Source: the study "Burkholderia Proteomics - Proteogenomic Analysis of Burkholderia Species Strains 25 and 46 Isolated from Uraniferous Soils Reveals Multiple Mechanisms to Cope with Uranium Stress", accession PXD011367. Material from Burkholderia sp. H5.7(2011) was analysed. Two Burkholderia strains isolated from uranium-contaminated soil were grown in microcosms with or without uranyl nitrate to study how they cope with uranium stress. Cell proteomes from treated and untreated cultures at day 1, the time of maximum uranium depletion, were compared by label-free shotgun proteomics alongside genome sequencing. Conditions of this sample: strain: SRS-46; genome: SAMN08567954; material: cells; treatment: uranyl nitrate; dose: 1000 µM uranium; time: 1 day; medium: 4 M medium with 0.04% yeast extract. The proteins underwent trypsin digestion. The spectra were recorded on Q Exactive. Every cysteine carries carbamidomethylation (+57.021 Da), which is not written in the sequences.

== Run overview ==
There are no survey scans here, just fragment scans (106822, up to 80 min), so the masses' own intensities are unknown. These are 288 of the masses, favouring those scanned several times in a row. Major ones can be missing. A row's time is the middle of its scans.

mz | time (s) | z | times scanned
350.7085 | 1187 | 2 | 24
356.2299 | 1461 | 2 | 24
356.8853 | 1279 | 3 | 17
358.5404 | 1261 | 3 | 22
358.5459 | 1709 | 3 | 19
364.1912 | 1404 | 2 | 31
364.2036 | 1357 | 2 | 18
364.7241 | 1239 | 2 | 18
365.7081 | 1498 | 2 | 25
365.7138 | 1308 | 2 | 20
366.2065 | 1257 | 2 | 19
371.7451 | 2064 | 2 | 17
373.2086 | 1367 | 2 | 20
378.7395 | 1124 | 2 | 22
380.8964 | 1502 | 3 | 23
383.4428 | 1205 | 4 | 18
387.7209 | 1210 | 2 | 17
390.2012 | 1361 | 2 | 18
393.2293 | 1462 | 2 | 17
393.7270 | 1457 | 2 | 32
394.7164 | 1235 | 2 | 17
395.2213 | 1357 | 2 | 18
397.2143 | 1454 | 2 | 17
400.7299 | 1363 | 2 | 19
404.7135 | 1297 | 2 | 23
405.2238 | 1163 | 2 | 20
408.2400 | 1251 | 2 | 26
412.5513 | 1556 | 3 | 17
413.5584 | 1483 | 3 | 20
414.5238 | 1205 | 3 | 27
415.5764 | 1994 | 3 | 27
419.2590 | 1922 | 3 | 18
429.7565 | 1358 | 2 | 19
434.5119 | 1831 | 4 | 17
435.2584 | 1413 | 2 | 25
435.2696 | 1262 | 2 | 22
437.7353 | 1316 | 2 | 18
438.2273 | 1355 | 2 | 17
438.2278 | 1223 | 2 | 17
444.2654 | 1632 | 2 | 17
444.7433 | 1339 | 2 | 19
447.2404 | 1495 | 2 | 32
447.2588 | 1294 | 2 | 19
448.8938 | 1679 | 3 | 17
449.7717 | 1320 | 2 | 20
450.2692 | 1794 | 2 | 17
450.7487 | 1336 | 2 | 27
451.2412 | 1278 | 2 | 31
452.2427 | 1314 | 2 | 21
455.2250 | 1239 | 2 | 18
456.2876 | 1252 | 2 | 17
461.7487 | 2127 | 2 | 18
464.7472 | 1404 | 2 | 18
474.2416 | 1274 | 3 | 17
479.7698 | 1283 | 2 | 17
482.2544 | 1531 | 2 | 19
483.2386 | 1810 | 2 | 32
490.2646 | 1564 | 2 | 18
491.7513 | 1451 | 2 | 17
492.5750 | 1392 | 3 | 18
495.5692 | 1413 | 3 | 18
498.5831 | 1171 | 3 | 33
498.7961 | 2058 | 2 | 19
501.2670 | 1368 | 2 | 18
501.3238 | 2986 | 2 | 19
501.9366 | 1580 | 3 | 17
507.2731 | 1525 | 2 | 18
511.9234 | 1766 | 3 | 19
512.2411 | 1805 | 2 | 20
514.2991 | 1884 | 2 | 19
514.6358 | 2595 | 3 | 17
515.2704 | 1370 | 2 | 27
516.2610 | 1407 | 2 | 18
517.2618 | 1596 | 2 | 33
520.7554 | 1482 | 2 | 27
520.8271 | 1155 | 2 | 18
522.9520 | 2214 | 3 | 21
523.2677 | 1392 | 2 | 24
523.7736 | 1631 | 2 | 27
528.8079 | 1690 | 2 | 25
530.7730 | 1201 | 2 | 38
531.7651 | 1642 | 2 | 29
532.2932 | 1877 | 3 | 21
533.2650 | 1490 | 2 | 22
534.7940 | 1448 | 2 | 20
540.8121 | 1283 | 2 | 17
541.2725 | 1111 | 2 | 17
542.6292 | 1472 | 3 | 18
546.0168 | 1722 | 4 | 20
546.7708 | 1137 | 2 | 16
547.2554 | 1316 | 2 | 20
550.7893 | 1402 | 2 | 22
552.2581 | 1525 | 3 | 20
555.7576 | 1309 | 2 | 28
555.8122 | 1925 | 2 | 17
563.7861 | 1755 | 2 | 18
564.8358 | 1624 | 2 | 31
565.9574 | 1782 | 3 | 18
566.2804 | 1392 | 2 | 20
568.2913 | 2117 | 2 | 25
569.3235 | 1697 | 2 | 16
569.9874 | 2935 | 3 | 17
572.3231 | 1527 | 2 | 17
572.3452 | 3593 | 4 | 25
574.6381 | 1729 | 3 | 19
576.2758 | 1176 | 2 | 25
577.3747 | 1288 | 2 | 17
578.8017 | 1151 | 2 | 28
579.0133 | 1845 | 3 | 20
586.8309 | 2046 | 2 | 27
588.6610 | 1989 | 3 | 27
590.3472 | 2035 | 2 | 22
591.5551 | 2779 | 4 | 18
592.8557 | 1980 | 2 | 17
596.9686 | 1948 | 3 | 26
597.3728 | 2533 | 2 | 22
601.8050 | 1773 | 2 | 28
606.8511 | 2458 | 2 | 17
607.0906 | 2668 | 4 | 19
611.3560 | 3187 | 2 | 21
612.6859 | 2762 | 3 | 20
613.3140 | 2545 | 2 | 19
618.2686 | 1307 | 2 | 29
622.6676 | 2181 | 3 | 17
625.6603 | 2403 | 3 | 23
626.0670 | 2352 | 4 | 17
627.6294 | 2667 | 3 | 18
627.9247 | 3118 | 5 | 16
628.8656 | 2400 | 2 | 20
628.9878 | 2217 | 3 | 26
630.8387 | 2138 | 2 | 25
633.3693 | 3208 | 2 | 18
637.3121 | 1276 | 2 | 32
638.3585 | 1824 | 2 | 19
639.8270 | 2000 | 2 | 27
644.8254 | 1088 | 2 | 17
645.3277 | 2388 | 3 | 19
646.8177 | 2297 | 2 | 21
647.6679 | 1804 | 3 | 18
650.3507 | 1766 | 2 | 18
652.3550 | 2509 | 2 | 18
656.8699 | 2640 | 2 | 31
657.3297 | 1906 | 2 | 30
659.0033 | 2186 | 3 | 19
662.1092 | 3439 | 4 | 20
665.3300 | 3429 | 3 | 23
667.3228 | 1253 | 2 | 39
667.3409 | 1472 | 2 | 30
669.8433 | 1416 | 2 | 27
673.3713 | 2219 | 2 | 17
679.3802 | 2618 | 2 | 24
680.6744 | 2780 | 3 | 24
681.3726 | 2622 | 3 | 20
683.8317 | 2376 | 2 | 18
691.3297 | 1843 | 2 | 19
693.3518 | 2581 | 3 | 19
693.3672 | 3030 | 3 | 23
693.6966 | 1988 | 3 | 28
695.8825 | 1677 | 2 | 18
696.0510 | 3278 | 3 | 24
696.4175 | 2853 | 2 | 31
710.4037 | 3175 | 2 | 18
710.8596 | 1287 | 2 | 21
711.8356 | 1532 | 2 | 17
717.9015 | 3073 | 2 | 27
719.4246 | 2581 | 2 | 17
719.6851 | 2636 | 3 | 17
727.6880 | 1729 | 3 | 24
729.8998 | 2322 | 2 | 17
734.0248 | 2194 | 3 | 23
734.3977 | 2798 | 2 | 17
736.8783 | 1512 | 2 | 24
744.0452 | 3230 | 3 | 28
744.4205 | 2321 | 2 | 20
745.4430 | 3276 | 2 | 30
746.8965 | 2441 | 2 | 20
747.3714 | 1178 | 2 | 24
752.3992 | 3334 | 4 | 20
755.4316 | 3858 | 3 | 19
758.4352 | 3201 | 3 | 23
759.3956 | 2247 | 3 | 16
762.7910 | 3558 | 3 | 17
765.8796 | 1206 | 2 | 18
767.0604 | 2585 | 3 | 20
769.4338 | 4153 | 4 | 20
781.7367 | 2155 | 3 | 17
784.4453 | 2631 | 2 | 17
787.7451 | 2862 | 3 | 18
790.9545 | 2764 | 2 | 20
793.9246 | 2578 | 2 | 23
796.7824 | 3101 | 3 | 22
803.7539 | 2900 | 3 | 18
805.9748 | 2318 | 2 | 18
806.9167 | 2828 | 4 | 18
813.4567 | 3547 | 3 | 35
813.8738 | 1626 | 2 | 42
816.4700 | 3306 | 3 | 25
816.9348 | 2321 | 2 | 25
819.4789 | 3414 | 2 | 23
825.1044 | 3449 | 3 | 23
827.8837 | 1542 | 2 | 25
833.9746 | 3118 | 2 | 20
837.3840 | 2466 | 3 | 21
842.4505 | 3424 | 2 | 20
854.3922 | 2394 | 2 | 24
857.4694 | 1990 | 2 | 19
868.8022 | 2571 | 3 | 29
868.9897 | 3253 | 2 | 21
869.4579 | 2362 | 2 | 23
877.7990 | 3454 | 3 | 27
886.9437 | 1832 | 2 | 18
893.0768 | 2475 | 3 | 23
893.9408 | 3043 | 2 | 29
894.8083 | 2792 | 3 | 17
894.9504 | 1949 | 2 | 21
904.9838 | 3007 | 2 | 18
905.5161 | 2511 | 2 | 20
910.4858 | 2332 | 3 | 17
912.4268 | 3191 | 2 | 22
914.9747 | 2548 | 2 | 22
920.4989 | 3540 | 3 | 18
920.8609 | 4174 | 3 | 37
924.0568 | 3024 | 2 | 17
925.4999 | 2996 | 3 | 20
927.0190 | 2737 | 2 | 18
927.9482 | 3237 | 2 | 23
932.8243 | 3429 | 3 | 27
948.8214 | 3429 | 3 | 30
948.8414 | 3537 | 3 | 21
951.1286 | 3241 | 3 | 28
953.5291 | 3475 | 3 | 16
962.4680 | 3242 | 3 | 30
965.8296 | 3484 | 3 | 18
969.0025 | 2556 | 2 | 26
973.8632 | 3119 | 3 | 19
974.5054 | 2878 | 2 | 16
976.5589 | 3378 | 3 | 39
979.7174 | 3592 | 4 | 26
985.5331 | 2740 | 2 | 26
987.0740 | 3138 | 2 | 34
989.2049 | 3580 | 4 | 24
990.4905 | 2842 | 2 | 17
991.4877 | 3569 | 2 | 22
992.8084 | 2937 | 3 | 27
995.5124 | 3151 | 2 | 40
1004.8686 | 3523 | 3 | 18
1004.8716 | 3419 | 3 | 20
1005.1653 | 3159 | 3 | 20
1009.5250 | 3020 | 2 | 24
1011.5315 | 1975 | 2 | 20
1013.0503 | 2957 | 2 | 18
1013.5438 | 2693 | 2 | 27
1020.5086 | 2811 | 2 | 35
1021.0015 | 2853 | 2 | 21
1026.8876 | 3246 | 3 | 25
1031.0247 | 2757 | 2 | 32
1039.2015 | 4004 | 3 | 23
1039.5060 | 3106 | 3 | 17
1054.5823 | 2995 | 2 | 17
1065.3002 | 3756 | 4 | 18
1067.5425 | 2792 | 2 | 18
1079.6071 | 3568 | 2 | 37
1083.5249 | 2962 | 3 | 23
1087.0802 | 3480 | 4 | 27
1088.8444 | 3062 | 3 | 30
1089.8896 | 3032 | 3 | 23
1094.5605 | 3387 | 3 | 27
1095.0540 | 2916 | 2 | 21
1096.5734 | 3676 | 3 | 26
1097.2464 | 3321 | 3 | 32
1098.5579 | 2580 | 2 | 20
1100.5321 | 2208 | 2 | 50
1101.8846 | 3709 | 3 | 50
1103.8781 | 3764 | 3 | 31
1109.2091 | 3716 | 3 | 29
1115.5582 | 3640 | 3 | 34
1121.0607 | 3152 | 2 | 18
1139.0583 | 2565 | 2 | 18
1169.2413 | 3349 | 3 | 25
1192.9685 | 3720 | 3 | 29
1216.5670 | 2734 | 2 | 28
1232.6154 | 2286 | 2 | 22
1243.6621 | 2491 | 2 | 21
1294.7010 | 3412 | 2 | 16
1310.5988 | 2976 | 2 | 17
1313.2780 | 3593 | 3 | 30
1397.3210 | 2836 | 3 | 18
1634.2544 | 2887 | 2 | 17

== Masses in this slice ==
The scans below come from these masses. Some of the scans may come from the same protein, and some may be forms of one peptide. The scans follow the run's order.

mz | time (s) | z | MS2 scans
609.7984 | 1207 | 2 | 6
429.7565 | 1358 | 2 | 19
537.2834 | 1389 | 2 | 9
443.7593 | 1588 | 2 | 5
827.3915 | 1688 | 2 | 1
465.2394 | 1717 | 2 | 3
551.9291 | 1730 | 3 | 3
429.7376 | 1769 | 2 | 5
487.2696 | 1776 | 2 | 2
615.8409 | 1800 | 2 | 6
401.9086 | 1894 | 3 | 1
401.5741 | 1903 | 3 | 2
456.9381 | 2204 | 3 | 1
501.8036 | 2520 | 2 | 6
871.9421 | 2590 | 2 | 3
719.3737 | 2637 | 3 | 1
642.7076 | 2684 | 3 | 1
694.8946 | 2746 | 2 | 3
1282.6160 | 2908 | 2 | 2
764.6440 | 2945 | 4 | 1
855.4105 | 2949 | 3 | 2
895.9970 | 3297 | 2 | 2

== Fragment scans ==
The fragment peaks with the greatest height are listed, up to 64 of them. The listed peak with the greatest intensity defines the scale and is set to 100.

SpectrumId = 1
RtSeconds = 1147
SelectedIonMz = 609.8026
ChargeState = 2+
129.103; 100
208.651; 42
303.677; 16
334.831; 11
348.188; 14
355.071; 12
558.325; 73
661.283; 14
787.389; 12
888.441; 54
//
Fragment annotation:
m/z 129.103: y1-H2O
m/z 348.188: y4
m/z 558.325: y6
m/z 661.283: b6
m/z 787.389: y8
m/z 888.441: y9
Rank 1: DSKTNDPIGGSK
Conf.: fairly high, 90%
Next best: none in contention
Protein: a variant or close relative of Outer membrane protein assembly factor BamA (bamA, A0A102YC46, Burkholderia ubonensis)

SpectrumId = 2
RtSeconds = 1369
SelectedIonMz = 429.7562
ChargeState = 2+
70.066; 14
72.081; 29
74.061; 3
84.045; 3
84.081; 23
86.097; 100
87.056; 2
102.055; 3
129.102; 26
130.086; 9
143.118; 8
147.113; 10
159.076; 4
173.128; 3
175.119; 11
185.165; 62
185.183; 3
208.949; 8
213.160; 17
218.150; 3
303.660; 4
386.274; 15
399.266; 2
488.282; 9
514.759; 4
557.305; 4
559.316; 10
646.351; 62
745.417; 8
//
Fragment annotation:
m/z 72.081: imm. V
m/z 84.081: imm. K-NH3
m/z 86.097: imm. L/I
m/z 87.056: imm. N
m/z 129.102: y1-H2O
m/z 130.086: y1-NH3
m/z 147.113: y1
m/z 159.076: int SA
m/z 185.165: a2
m/z 213.160: b2
m/z 488.282: y5
m/z 559.316: y6
m/z 646.351: y7
m/z 745.417: y8
Rank 1: IVSAGGNLK
Conf.: high, 99%
Next best: none in contention
Protein: Outer membrane protein assembly factor BamA (bamA, A0A102YC46, Burkholderia ubonensis)

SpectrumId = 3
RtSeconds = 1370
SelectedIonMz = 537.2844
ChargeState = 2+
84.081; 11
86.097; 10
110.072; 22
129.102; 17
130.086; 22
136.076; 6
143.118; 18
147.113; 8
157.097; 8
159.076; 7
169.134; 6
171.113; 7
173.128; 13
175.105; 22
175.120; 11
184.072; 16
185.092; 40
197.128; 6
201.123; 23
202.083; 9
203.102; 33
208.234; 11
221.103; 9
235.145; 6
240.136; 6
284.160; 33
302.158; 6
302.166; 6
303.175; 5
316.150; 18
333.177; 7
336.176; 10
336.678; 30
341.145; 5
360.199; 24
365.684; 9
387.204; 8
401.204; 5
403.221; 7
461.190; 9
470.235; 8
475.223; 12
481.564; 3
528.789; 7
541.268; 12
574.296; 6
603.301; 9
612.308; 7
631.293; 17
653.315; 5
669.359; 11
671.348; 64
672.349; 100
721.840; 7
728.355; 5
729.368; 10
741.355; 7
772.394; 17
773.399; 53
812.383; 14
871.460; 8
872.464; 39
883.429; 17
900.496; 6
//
Fragment annotation:
m/z 175.105: a2
m/z 175.120: y1
m/z 185.092: b2-H2O
m/z 203.102: b2
m/z 284.160: b3-H2O
m/z 302.166: b3
m/z 336.176: y6 2+
m/z 360.199: y3
m/z 403.221: b4
m/z 475.223: y4
m/z 574.296: y5
m/z 671.348: y6
m/z 772.394: y7
m/z 871.460: y8
Rank 1: TTVTPVDANR
Conf.: high, 99%
Next best: none in contention
Protein: Outer membrane protein assembly factor BamA (bamA, A0A102YC46, Burkholderia ubonensis)

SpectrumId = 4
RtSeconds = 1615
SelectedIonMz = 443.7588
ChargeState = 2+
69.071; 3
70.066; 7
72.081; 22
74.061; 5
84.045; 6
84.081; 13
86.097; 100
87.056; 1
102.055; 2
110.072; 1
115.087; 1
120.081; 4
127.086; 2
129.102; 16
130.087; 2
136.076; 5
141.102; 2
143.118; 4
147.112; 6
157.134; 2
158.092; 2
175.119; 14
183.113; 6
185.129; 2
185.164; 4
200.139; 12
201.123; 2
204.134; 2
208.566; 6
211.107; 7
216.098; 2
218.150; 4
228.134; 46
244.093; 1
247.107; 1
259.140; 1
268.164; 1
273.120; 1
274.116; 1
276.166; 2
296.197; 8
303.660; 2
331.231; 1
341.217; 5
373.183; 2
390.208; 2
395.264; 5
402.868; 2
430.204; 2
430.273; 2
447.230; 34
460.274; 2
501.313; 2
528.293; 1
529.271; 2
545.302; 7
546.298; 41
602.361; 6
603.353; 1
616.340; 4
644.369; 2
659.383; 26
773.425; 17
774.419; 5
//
Fragment annotation:
m/z 72.081: imm. V
m/z 74.061: imm. T
m/z 86.097: imm. L/I
m/z 87.056: imm. N
m/z 158.092: y1-NH3
m/z 175.119: y1
m/z 200.139: a2
m/z 211.107: b2-NH3
m/z 216.098: int NT
m/z 228.134: b2
m/z 259.140: y2-NH3
m/z 273.120: int GNT
m/z 276.166: y2
m/z 341.217: b3
m/z 373.183: y3-NH3
m/z 390.208: y3
m/z 430.204: y4-NH3
m/z 447.230: y4
m/z 528.293: y5-H2O
m/z 529.271: y5-NH3
m/z 546.298: y5
m/z 659.383: y6
m/z 773.425: y7
Rank 1: INIVGNTR
Conf.: high, 99%
Next best: none in contention
Protein: Outer membrane protein assembly factor BamA (bamA, A0A102YC46, Burkholderia ubonensis)

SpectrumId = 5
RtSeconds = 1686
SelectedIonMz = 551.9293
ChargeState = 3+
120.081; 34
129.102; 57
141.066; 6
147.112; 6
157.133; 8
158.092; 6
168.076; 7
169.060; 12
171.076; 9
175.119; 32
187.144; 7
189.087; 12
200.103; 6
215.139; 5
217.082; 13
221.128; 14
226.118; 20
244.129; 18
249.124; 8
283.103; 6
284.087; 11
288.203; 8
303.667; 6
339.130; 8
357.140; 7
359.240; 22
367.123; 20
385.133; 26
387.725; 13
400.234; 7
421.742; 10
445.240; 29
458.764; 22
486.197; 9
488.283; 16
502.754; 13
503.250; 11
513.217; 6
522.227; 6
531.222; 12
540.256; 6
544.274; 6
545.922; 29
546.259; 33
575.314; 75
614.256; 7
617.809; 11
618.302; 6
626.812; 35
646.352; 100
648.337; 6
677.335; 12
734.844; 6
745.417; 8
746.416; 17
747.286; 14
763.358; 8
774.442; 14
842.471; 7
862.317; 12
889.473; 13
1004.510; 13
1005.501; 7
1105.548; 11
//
Fragment annotation:
m/z 120.081: imm. F
m/z 158.092: a2
m/z 168.076: b2-H2O
m/z 169.060: b2-NH3
m/z 175.119: y1
m/z 189.087: int DT-CO
m/z 217.082: int DT
m/z 221.128: int TF-CO
m/z 244.129: int DK
m/z 249.124: int TF
m/z 283.103: b3-H2O
m/z 284.087: b3-NH3
m/z 288.203: y2
m/z 359.240: y3
m/z 385.133: b4-NH3
m/z 387.725: y7 2+
m/z 445.240: y8 2+
m/z 488.283: y4
m/z 502.754: y9 2+
m/z 531.222: b5-H2O
m/z 544.274: y10-H2O 2+
m/z 545.922: p-H2O 3+
m/z 546.259: p-H2O 3+ iso1
m/z 575.314: y5
m/z 617.809: y11-H2O 2+
m/z 618.302: y11-NH3 2+
m/z 626.812: y11 2+
m/z 646.352: y6
m/z 677.335: y12 2+
m/z 734.844: y13 2+
m/z 747.286: b7-H2O
m/z 763.358: y14 2+
m/z 774.442: y7
m/z 862.317: b8-H2O
m/z 889.473: y8
m/z 1105.548: y10
Rank 1: QGDTFTDDKASEAIR
Conf.: high, 99%
Next best: none in contention
Protein: Outer membrane protein assembly factor BamA (bamA, A0A102YC46, Burkholderia ubonensis)

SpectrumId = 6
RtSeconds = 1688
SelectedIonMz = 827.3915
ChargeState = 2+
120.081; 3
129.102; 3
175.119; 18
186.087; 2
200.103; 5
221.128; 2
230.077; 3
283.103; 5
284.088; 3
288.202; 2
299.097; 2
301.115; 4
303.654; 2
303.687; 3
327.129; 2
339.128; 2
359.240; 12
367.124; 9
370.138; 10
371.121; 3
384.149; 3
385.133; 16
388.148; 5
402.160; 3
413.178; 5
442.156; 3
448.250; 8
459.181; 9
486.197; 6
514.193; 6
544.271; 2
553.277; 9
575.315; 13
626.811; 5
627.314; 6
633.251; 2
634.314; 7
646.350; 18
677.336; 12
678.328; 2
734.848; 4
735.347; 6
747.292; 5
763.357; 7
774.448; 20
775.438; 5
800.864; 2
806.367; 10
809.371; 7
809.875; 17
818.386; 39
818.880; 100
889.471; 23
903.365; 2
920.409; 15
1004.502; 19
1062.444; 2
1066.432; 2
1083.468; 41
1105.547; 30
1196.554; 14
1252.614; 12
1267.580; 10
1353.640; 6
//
The same neutral mass as scan 5, at another charge and at about the same time. Shared peaks include that scan's y6, y7, y8, y10, y11 2+, y12 2+, y13 2+ and y14 2+.
Fragment annotation:
m/z 120.081: imm. F
m/z 175.119: y1
m/z 186.087: b2
m/z 283.103: b3-H2O
m/z 284.088: b3-NH3
m/z 288.202: y2
m/z 301.115: b3
m/z 359.240: y3
m/z 384.149: b4-H2O
m/z 385.133: b4-NH3
m/z 402.160: b4
m/z 544.271: y10-H2O 2+
m/z 553.277: y10 2+
m/z 575.315: y5
m/z 626.811: y11 2+
m/z 627.314: y11 2+ iso1
m/z 633.251: b6-NH3
m/z 646.350: y6
m/z 677.336: y12 2+
m/z 734.848: y13 2+
m/z 735.347: y13 2+ iso1
m/z 747.292: b7-H2O
m/z 763.357: y14 2+
m/z 774.448: y7
m/z 818.386: p-H2O 2+
m/z 818.880: p-NH3 2+
m/z 889.471: y8
m/z 1004.502: y9
m/z 1062.444: b10-NH3
m/z 1105.547: y10
m/z 1252.614: y11
Rank 1: QGDTFTDDKASEAIR
Conf.: high, 99%
Next best: none in contention
Protein: Outer membrane protein assembly factor BamA (bamA, A0A102YC46, Burkholderia ubonensis)

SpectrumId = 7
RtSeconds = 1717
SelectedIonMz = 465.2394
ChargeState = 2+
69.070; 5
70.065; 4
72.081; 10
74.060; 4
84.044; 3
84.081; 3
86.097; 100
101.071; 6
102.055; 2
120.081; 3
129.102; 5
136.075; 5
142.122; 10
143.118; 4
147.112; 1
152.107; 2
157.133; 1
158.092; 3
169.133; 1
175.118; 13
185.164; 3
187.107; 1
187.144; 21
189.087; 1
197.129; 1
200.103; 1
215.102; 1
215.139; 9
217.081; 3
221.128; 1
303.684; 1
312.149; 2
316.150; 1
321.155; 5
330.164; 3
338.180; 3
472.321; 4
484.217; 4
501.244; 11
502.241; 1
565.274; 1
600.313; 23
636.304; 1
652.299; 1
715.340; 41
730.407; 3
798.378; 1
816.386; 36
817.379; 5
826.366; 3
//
Fragment annotation:
m/z 72.081: imm. V
m/z 74.060: imm. T
m/z 86.097: imm. L/I
m/z 136.075: imm. Y
m/z 158.092: y1-NH3
m/z 175.118: y1
m/z 187.107: int DV-CO
m/z 187.144: a2
m/z 189.087: int TD-CO
m/z 197.129: b2-H2O
m/z 215.102: int DV
m/z 215.139: b2
m/z 217.081: int TD
m/z 316.150: int TDV
m/z 321.155: y2-NH3
m/z 330.164: b3
m/z 338.180: y2
m/z 484.217: y3-NH3
m/z 501.244: y3
m/z 600.313: y4
m/z 715.340: y5
m/z 798.378: y6-H2O
m/z 816.386: y6
Rank 1: ITDVYYR
Conf.: high, 99%
Next best: none in contention
Protein: Outer membrane protein assembly factor BamA (bamA, A0A102YC46, Burkholderia ubonensis)

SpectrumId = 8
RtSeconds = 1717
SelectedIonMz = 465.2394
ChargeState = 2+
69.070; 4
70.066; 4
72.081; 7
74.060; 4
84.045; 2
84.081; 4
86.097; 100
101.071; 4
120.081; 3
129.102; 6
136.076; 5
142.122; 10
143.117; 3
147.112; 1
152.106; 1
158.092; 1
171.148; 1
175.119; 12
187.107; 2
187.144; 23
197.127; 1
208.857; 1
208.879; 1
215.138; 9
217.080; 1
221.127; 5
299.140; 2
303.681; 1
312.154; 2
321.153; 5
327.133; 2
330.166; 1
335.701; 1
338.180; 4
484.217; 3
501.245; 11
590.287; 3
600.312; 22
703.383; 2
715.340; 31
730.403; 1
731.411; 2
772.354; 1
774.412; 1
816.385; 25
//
Same precursor as scan 7 and at about the same time. Recurring here: that scan's b2, b3, y1, y2, y3, y4, y5 and y6.
Fragment annotation:
m/z 72.081: imm. V
m/z 74.060: imm. T
m/z 86.097: imm. L/I
m/z 136.076: imm. Y
m/z 158.092: y1-NH3
m/z 175.119: y1
m/z 187.144: a2
m/z 197.127: b2-H2O
m/z 215.138: b2
m/z 217.080: int TD
m/z 299.140: int YY-CO
m/z 312.154: b3-H2O
m/z 321.153: y2-NH3
m/z 327.133: int YY
m/z 330.166: b3
m/z 338.180: y2
m/z 484.217: y3-NH3
m/z 501.245: y3
m/z 600.312: y4
m/z 715.340: y5
m/z 816.385: y6
Rank 1: ITDVYYR
Conf.: high, 99%
Next best: none in contention
Protein: Outer membrane protein assembly factor BamA (bamA, A0A102YC46, Burkholderia ubonensis)

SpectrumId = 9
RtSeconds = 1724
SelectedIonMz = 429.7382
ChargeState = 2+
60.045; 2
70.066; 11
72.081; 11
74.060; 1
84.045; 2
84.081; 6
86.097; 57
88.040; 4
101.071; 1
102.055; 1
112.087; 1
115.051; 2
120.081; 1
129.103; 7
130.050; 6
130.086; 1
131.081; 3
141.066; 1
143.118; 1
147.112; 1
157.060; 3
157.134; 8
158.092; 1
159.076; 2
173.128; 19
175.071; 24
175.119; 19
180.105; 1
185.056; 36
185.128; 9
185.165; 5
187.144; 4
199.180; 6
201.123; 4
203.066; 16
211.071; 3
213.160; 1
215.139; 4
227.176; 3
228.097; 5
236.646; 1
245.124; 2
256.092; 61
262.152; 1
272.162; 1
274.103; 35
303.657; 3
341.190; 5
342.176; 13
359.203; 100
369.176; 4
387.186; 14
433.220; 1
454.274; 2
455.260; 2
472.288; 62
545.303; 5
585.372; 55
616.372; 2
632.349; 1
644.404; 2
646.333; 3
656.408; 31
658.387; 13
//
Fragment annotation:
m/z 60.045: imm. S
m/z 70.066: imm. P
m/z 86.097: imm. L/I
m/z 88.040: a1
m/z 112.087: imm. R-NH3
m/z 131.081: int SA-CO
m/z 141.066: int SA-H2O
m/z 157.134: int AL-CO
m/z 158.092: y1-NH3
m/z 159.076: int SA
m/z 175.071: a2
m/z 175.119: y1
m/z 185.056: b2-H2O
m/z 185.128: int AL
m/z 199.180: int LI-CO
m/z 203.066: b2
m/z 227.176: int LI
m/z 236.646: y4 2+
m/z 245.124: y2-NH3
m/z 256.092: b3-H2O
m/z 262.152: y2
m/z 272.162: int SAL
m/z 274.103: b3
m/z 341.190: y3-H2O
m/z 342.176: y3-NH3
m/z 359.203: y3
m/z 369.176: b4-H2O
m/z 387.186: b4
m/z 454.274: y4-H2O
m/z 455.260: y4-NH3
m/z 472.288: y4
m/z 585.372: y5
m/z 656.408: y6
Rank 1: DSALIPSR
Conf.: high, 99%
Next best: none in contention
Protein: Outer membrane protein assembly factor BamA (bamA, A0A102YC46, Burkholderia ubonensis)

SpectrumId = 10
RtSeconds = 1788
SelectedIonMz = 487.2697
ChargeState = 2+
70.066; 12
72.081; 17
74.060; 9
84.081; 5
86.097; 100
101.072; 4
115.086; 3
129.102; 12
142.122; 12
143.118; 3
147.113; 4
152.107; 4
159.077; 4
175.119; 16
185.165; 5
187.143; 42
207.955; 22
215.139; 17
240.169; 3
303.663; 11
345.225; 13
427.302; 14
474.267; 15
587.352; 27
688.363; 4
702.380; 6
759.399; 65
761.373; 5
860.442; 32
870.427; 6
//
Fragment annotation:
m/z 72.081: imm. V
m/z 74.060: imm. T
m/z 86.097: imm. L/I
m/z 159.077: int TG
m/z 175.119: y1
m/z 187.143: a2
m/z 215.139: b2
m/z 345.225: y3
m/z 474.267: y4
m/z 587.352: y5
m/z 702.380: y6
m/z 759.399: y7
m/z 860.442: y8
Rank 1: LTGDLEAVR
Conf.: high, 99%
Next best: none in contention
Protein: Outer membrane protein assembly factor BamA (bamA, A0A102YC46, Burkholderia ubonensis)

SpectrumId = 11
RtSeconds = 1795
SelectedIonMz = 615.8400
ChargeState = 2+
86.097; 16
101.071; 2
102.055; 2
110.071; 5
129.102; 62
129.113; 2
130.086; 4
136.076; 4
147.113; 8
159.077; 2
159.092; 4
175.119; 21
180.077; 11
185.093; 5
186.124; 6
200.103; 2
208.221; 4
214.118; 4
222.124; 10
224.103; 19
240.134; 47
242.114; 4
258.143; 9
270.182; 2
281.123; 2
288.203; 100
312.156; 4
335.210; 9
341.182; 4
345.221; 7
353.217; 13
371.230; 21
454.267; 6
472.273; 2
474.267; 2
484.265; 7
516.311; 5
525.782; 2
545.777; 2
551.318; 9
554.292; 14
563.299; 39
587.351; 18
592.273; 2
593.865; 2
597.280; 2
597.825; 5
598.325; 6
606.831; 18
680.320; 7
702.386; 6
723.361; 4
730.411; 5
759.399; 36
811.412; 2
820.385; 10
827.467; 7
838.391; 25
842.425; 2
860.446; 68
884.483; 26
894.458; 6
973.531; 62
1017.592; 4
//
Relative to scan 10, the neutral mass is about 257.14 Da heavier. Recurring here: that scan's y1, y3, y4, y5, y7 and y8. Shifted by that mass: scan 10's b2 to 472.273 (b4 here).
Fragment annotation:
m/z 86.097: imm. L/I
m/z 102.055: a1
m/z 129.113: imm. R
m/z 159.077: int TG
m/z 175.119: y1
m/z 240.134: b2-H2O
m/z 258.143: b2
m/z 345.221: y3
m/z 353.217: b3-H2O
m/z 371.230: b3
m/z 454.267: b4-H2O
m/z 472.273: b4
m/z 474.267: y4
m/z 551.318: y10 2+
m/z 587.351: y5
m/z 606.831: p-H2O 2+
m/z 759.399: y7
m/z 860.446: y8
m/z 973.531: y9
Rank 1: EKLTGDLEAVR
Conf.: high, 99%
Next best: none in contention
Protein: Outer membrane protein assembly factor BamA (bamA, A0A102YC46, Burkholderia ubonensis)

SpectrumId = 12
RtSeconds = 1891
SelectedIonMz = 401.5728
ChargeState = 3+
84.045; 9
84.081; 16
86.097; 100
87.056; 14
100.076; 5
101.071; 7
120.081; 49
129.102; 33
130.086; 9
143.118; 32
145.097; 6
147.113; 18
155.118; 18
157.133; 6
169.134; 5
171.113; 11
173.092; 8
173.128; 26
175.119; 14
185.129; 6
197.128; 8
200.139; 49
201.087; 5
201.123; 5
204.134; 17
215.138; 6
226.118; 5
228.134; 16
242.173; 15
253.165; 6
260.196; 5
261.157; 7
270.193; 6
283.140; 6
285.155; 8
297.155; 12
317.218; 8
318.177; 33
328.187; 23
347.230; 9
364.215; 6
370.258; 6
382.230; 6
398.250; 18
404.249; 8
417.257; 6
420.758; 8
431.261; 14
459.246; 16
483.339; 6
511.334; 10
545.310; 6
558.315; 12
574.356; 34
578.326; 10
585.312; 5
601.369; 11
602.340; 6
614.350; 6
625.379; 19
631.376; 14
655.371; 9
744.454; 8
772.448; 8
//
Fragment annotation:
m/z 84.045: imm. Q-NH3
m/z 84.081: imm. K-NH3
m/z 86.097: imm. L/I
m/z 87.056: imm. N
m/z 101.071: imm. Q
m/z 120.081: imm. F
m/z 129.102: y1-H2O
m/z 130.086: y1-NH3
m/z 147.113: y1
m/z 253.165: b2-NH3
m/z 261.157: y2
m/z 270.193: b2
m/z 285.155: int IGN
m/z 318.177: y3
m/z 370.258: a3
m/z 398.250: b3
m/z 431.261: y4
m/z 483.339: a4
m/z 511.334: b4
m/z 545.310: y9 2+
m/z 578.326: y5
m/z 625.379: b5
m/z 744.454: a6
m/z 772.448: b6
Rank 1: IRQINFIGNK
Conf.: high, 99%
Next best: none in contention
Protein: Outer membrane protein assembly factor BamA (bamA, A0A102YC46, Burkholderia ubonensis)

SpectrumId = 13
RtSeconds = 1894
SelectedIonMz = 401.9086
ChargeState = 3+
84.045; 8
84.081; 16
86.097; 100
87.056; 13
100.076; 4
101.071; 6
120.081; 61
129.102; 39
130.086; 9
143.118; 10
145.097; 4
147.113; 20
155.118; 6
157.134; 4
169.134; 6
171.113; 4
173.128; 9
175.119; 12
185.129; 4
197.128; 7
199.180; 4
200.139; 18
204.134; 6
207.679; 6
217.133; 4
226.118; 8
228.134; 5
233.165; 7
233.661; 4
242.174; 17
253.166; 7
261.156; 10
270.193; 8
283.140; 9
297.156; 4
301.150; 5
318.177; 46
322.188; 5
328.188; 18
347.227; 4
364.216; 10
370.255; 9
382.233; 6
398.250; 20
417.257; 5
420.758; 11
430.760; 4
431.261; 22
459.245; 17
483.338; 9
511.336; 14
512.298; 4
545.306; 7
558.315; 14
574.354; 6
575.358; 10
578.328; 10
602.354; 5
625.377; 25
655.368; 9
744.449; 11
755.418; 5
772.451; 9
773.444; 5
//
Fragment annotation:
m/z 84.045: imm. Q-NH3
m/z 84.081: imm. K-NH3
m/z 86.097: imm. L/I
m/z 87.056: imm. N
m/z 101.071: imm. Q
m/z 120.081: imm. F
m/z 129.102: y1-H2O
m/z 130.086: y1-NH3
m/z 143.118: int IG-CO
m/z 147.113: y1
m/z 171.113: int IG
m/z 200.139: int IN-CO
m/z 228.134: int IN
m/z 253.166: b2-NH3
m/z 261.156: y2
m/z 270.193: b2
m/z 301.150: y3-NH3
m/z 318.177: y3
m/z 370.255: a3
m/z 398.250: b3
m/z 431.261: y4
m/z 483.338: a4
m/z 511.336: b4
m/z 545.306: y9 2+
m/z 578.328: y5
m/z 625.377: b5
m/z 744.449: a6
m/z 755.418: b6-NH3
m/z 772.451: b6
Rank 1: IRQINFIGNK picked at isotope +1
Conf.: high, 99%
Next best: none in contention
Protein: Outer membrane protein assembly factor BamA (bamA, A0A102YC46, Burkholderia ubonensis)

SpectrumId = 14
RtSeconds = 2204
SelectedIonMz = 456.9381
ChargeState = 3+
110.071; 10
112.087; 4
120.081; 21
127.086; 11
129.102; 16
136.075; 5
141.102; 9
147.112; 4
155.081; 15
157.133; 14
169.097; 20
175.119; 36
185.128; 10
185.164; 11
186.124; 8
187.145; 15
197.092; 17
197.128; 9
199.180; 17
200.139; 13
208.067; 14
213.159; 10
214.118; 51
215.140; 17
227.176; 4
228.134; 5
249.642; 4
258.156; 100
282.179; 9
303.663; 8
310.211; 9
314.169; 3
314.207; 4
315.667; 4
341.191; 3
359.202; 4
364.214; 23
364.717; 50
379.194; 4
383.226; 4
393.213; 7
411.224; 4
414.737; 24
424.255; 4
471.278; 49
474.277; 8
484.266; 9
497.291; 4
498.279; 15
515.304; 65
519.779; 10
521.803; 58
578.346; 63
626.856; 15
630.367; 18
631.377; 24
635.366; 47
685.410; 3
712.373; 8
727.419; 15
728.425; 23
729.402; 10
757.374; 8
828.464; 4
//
Fragment annotation:
m/z 112.087: imm. R-NH3
m/z 175.119: y1
m/z 185.164: int LV-CO
m/z 186.124: a2
m/z 187.145: int LT-CO
m/z 197.092: b2-NH3
m/z 197.128: int LT-H2O
m/z 200.139: int NL-CO
m/z 213.159: int LV
m/z 214.118: b2
m/z 215.140: int LT
m/z 228.134: int NL
m/z 249.642: y4-NH3 2+
m/z 258.156: y4 2+
m/z 314.169: int VVD
m/z 314.207: int TLV
m/z 315.667: y5 2+
m/z 341.191: int PSR
m/z 411.224: b4-NH3
m/z 414.737: y7 2+
m/z 471.278: y8 2+
m/z 497.291: y4-H2O
m/z 498.279: y4-NH3
m/z 515.304: y4
m/z 521.803: y9 2+
m/z 578.346: y10 2+
m/z 626.856: y11-NH3 2+
m/z 635.366: y11 2+
m/z 712.373: y6-NH3
m/z 729.402: y6
m/z 828.464: y7
Rank 1: VNLTLVVDPSRR
Conf.: high, 99%
Next best: none in contention
Protein: Outer membrane protein assembly factor BamA (bamA, A0A102YC46, Burkholderia ubonensis)

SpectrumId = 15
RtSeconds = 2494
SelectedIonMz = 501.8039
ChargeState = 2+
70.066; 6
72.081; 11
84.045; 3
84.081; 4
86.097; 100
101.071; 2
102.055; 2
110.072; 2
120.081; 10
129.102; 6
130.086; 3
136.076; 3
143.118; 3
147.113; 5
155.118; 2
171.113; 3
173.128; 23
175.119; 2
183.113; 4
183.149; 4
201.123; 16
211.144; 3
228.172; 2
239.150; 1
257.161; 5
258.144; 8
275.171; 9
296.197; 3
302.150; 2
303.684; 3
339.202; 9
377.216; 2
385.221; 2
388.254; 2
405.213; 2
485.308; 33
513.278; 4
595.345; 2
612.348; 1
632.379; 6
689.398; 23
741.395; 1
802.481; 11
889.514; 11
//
Fragment annotation:
m/z 70.066: imm. P
m/z 84.045: imm. Q-NH3
m/z 84.081: imm. K-NH3
m/z 86.097: imm. L/I
m/z 101.071: imm. Q
m/z 120.081: imm. F
m/z 129.102: y1-H2O
m/z 130.086: y1-NH3
m/z 143.118: int LG-CO
m/z 147.113: y1
m/z 171.113: int LG
m/z 173.128: a2
m/z 183.113: b2-H2O
m/z 183.149: int PL-CO
m/z 201.123: b2
m/z 211.144: int PL
m/z 257.161: y2-H2O
m/z 258.144: y2-NH3
m/z 275.171: y2
m/z 296.197: b3-H2O
m/z 302.150: int GFP
m/z 339.202: int PLQ
m/z 388.254: y3
m/z 405.213: int SLGF
m/z 485.308: y4
m/z 632.379: y5
m/z 689.398: y6
m/z 802.481: y7
m/z 889.514: y8
Rank 1: LSLGFPLQK
Conf.: low, 50%
Next best: LSLGFPIQK (low, 50%)
These differ only by I and L, which have the same mass.
Protein: Outer membrane protein assembly factor BamA (bamA, A0A102YC46, Burkholderia ubonensis)

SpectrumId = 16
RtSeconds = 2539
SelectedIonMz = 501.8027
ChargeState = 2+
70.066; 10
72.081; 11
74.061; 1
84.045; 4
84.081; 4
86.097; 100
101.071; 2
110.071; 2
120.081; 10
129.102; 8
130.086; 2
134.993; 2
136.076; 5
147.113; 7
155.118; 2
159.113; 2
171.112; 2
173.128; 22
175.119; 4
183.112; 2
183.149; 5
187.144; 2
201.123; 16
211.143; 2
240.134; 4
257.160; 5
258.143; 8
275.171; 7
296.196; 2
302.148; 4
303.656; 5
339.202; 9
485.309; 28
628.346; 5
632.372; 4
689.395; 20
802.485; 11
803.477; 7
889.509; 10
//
Fragment annotation:
m/z 70.066: imm. P
m/z 84.045: imm. Q-NH3
m/z 84.081: imm. K-NH3
m/z 86.097: imm. L/I
m/z 101.071: imm. Q
m/z 120.081: imm. F
m/z 129.102: y1-H2O
m/z 130.086: y1-NH3
m/z 147.113: y1
m/z 171.112: int LG
m/z 173.128: a2
m/z 183.112: b2-H2O
m/z 183.149: int PL-CO
m/z 201.123: b2
m/z 211.143: int PL
m/z 257.160: y2-H2O
m/z 258.143: y2-NH3
m/z 275.171: y2
m/z 296.196: b3-H2O
m/z 302.148: int GFP
m/z 339.202: int PLQ
m/z 485.309: y4
m/z 632.372: y5
m/z 689.395: y6
m/z 802.485: y7
m/z 889.509: y8
Rank 1: LSLGFPLQK
Conf.: low, 50%
Next best: LSLGFPIQK (low, 50%)
These differ only by I and L, which have the same mass.
Protein: Outer membrane protein assembly factor BamA (bamA, A0A102YC46, Burkholderia ubonensis)

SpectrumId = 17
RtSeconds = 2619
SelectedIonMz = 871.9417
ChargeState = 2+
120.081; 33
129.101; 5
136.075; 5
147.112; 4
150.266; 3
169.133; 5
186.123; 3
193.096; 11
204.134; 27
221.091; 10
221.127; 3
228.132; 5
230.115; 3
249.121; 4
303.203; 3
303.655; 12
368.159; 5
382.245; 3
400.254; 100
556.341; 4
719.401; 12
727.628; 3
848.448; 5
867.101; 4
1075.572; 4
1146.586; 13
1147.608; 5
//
Fragment annotation:
m/z 120.081: imm. F
m/z 129.101: y1-H2O
m/z 136.075: imm. Y
m/z 147.112: y1
m/z 186.123: y2-H2O
m/z 193.096: a2
m/z 204.134: y2
m/z 221.091: b2
m/z 221.127: int FT-CO
m/z 228.132: int NL
m/z 230.115: int TQ
m/z 249.121: int FT
m/z 303.203: y3
m/z 368.159: b3
m/z 382.245: y4-H2O
m/z 400.254: y4
m/z 556.341: y6
m/z 719.401: y7
m/z 848.448: y8
m/z 1075.572: y10
Rank 1: GYFTQANLEYGVPVGK
Conf.: high, 99%
Next best: none in contention
Protein: Outer membrane protein assembly factor BamA (bamA, A0A102YC46, Burkholderia ubonensis)

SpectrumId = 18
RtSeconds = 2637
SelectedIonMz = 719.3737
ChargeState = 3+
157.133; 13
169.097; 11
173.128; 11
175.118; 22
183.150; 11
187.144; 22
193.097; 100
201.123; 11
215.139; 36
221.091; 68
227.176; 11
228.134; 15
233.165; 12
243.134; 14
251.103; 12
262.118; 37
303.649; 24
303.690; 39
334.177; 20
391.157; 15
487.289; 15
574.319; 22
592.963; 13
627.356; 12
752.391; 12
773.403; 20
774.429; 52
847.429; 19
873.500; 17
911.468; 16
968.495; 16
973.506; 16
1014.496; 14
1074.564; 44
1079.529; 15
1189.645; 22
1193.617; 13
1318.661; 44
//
Fragment annotation:
m/z 173.128: int SI-CO
m/z 193.097: a2
m/z 201.123: int SI
m/z 215.139: int LE-CO
m/z 221.091: b2
m/z 228.134: int NI
m/z 243.134: int LE
m/z 262.118: int FN
m/z 334.177: b3
m/z 391.157: int EFN
m/z 487.289: y4
m/z 574.319: y5
m/z 773.403: y14 2+
m/z 774.429: y7
m/z 873.500: y8
m/z 911.468: y16 2+
m/z 1189.645: y11
m/z 1318.661: y12
Rank 1: GYLEFNIESTQVSISPDKK picked at isotope +1
Conf.: high, 98%
Next best: none in contention
Protein: Outer membrane protein assembly factor BamA (bamA, A0A102YC46, Burkholderia ubonensis)

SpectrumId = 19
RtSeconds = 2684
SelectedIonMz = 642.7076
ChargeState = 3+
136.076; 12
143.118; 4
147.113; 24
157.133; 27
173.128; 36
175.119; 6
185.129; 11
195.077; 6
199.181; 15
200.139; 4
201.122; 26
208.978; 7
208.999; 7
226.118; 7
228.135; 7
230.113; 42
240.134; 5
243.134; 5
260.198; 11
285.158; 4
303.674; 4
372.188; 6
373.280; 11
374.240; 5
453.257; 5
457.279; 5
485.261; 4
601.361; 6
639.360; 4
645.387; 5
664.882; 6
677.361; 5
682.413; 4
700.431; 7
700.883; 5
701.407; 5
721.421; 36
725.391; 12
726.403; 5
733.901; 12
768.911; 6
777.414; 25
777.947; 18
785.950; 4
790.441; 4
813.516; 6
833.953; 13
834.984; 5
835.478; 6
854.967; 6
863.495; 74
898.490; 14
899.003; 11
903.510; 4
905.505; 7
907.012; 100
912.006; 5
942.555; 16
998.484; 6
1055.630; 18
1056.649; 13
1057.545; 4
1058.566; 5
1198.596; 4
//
Fragment annotation:
m/z 147.113: y1
m/z 173.128: a2
m/z 200.139: int NL-CO
m/z 201.122: b2
m/z 228.135: int NL
m/z 240.134: b3-H2O
m/z 243.134: int EL
m/z 260.198: y2
m/z 372.188: b4
m/z 373.280: y3
m/z 664.882: y11 2+
m/z 721.421: y12 2+
m/z 768.911: b14-NH3 2+
m/z 777.414: b14 2+
m/z 833.953: b15 2+
m/z 834.984: y14 2+
m/z 835.478: y14 2+ iso1
m/z 863.495: y15 2+
m/z 898.490: y16-NH3 2+
m/z 907.012: y16 2+
m/z 1198.596: b11
Rank 1: LSGNLLDREAELNKLIK
Conf.: high, 99%
Next best: none in contention
Protein: a variant or close relative of Outer membrane protein assembly factor BamA (bamA, A0A102YC46, Burkholderia ubonensis)

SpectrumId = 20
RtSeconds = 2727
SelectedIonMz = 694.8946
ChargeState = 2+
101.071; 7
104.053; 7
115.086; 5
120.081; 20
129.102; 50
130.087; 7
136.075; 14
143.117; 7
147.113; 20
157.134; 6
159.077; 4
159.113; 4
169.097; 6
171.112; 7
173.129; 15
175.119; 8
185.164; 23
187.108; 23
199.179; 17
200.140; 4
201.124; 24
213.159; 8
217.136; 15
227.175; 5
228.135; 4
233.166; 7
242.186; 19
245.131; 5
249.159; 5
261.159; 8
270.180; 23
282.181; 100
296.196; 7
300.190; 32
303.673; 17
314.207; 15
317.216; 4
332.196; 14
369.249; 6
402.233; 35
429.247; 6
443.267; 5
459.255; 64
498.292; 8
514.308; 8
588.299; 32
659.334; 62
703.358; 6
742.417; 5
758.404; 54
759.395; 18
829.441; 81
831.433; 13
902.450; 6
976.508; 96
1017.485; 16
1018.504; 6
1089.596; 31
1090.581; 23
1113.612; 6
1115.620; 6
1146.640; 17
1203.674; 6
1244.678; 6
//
Fragment annotation:
m/z 120.081: imm. F
m/z 129.102: y1-H2O
m/z 130.087: y1-NH3
m/z 143.117: int AV-CO
m/z 147.113: y1
m/z 159.077: int SA
m/z 159.113: a2
m/z 169.097: b2-H2O
m/z 171.112: int AV
m/z 187.108: b2
m/z 199.179: int IL-CO
m/z 200.140: y2-H2O
m/z 201.124: y2-NH3
m/z 227.175: int IL
m/z 233.166: int LF-CO
m/z 261.159: int LF
m/z 282.181: b3-H2O
m/z 296.196: int SIL-H2O
m/z 300.190: b3
m/z 314.207: int SIL
m/z 332.196: int LFA
m/z 402.233: y4
m/z 459.255: y5
m/z 588.299: y6
m/z 659.334: y7
m/z 758.404: y8
m/z 829.441: y9
m/z 976.508: y10
m/z 1089.596: y11
Rank 1: VSILFAVAEGPSAK
Conf.: high, 99%
Next best: none in contention
Protein: Outer membrane protein assembly factor BamA (bamA, A0A102YC46, Burkholderia ubonensis)

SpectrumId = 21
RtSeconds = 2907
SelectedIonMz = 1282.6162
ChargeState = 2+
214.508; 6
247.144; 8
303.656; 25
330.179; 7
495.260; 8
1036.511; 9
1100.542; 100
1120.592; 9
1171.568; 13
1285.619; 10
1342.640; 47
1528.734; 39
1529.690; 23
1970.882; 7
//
Fragment annotation:
m/z 247.144: b2
m/z 330.179: b3-H2O
m/z 495.260: b4
m/z 1036.511: b10
m/z 1100.542: y12
m/z 1171.568: y13
m/z 1285.619: y14
m/z 1342.640: y15
m/z 1528.734: y16
m/z 1970.882: y21
Rank 1: VFTFVDGGNVWGNAPGGNSTGANGLR
Conf.: fairly high, 90%
Next best: none in contention
Protein: Outer membrane protein assembly factor BamA (bamA, A0A102YC46, Burkholderia ubonensis)

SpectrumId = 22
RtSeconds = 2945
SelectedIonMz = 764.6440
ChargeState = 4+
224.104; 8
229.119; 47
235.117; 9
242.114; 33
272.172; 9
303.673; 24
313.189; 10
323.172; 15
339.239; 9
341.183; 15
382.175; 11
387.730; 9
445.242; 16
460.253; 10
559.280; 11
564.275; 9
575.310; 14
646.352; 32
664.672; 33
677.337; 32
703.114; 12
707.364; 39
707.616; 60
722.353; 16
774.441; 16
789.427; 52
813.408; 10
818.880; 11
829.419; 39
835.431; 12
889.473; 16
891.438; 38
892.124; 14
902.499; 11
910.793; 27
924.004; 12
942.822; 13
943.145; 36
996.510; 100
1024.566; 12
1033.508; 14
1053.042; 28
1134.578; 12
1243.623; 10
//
Fragment annotation:
m/z 224.104: int PGS-H2O
m/z 229.119: b2
m/z 242.114: int PGS
m/z 339.239: int PIK
m/z 341.183: int PGSV
m/z 382.175: int FAY
m/z 387.730: y7 2+
m/z 445.242: y8 2+
m/z 575.310: y5
m/z 646.352: y6
m/z 664.672: y18 3+
m/z 677.337: y12 2+
m/z 707.364: y26 4+
m/z 707.616: y26 4+ iso1
m/z 774.441: y7
m/z 818.880: y15-NH3 2+
m/z 829.419: y22 3+
m/z 889.473: y8
m/z 891.438: y16 2+
m/z 942.822: y26 3+
m/z 996.510: y18 2+
m/z 1053.042: y19 2+
m/z 1134.578: y20 2+
m/z 1243.623: y22 2+
Rank 1: VEPGSVFAYLPIKQGDTFTDDKASEAIR picked at isotope +1
Conf.: fairly high, 90%
Next best: none in contention
Protein: Outer membrane protein assembly factor BamA (bamA, A0A102YC46, Burkholderia ubonensis)

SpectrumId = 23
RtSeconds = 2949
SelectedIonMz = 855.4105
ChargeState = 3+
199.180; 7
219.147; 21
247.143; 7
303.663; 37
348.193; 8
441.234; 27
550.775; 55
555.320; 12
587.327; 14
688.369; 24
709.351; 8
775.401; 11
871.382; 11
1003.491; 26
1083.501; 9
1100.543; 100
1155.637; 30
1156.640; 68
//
Fragment annotation:
m/z 219.147: a2
m/z 247.143: b2
m/z 348.193: b3
m/z 550.775: y12 2+
m/z 587.327: y6
m/z 688.369: y7
m/z 709.351: b6
m/z 775.401: y8
m/z 1003.491: y11
m/z 1083.501: y12-NH3
m/z 1100.543: y12
Rank 1: VFTFVDGGNVWGNAPGGNSTGANGLR
Conf.: fairly high, 90%
Next best: none in contention
Protein: Outer membrane protein assembly factor BamA (bamA, A0A102YC46, Burkholderia ubonensis)

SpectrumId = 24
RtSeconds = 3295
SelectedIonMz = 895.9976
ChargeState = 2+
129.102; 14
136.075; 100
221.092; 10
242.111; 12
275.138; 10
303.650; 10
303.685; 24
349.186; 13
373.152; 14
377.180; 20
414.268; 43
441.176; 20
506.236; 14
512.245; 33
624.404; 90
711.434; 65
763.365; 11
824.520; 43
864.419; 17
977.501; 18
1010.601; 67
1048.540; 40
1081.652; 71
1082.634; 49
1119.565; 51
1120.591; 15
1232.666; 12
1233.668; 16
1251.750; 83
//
Fragment annotation:
m/z 129.102: y1-H2O
m/z 136.075: imm. Y
m/z 221.092: b2
m/z 377.180: int GYGV
m/z 414.268: y4
m/z 441.176: b4
m/z 624.404: y6
m/z 711.434: y7
m/z 763.365: b8-H2O
m/z 824.520: y8
m/z 1010.601: y9
m/z 1081.652: y10
m/z 1251.750: y12
Rank 1: YGYGVGLAWISPIGPLK
Conf.: high, 99%
Next best: none in contention
Protein: Outer membrane protein assembly factor BamA (bamA, A0A102YC46, Burkholderia ubonensis)

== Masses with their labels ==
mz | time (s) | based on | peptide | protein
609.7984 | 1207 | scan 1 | DSKTNDPIGGSK | a variant or close relative of bamA
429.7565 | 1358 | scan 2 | IVSAGGNLK | bamA
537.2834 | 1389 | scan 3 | TTVTPVDANR | bamA
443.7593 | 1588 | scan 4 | INIVGNTR | bamA
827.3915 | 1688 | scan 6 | QGDTFTDDKASEAIR | bamA
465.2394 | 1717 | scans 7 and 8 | ITDVYYR | bamA
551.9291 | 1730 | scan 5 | QGDTFTDDKASEAIR | bamA
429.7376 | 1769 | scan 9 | DSALIPSR | bamA
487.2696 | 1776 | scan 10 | LTGDLEAVR | bamA
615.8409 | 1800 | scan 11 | EKLTGDLEAVR | bamA
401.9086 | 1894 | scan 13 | IRQINFIGNK picked at isotope +1 | bamA
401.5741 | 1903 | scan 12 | IRQINFIGNK | bamA
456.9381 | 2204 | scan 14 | VNLTLVVDPSRR | bamA
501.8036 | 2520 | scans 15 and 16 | LSLGFPLQK (I or L uncertain) | bamA
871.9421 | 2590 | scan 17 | GYFTQANLEYGVPVGK | bamA
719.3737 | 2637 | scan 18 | GYLEFNIESTQVSISPDKK picked at isotope +1 | bamA
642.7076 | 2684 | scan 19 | LSGNLLDREAELNKLIK | a variant or close relative of bamA
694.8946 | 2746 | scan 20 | VSILFAVAEGPSAK | bamA
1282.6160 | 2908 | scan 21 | VFTFVDGGNVWGNAPGGNSTGANGLR | bamA
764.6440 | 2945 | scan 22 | VEPGSVFAYLPIKQGDTFTDDKASEAIR picked at isotope +1 | bamA
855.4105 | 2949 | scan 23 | VFTFVDGGNVWGNAPGGNSTGANGLR | bamA
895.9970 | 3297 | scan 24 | YGYGVGLAWISPIGPLK | bamA

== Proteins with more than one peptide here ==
- Scans 1, 2, 3, 4, 5, 6, 7, 8, 9, 10, 11, 12, 13, 14, 15, 16, 17, 18, 19, 20, 21, 22, 23 and 24: 19 peptides of Outer membrane protein assembly factor BamA (bamA, A0A102YC46, Burkholderia ubonensis) or of its close relatives.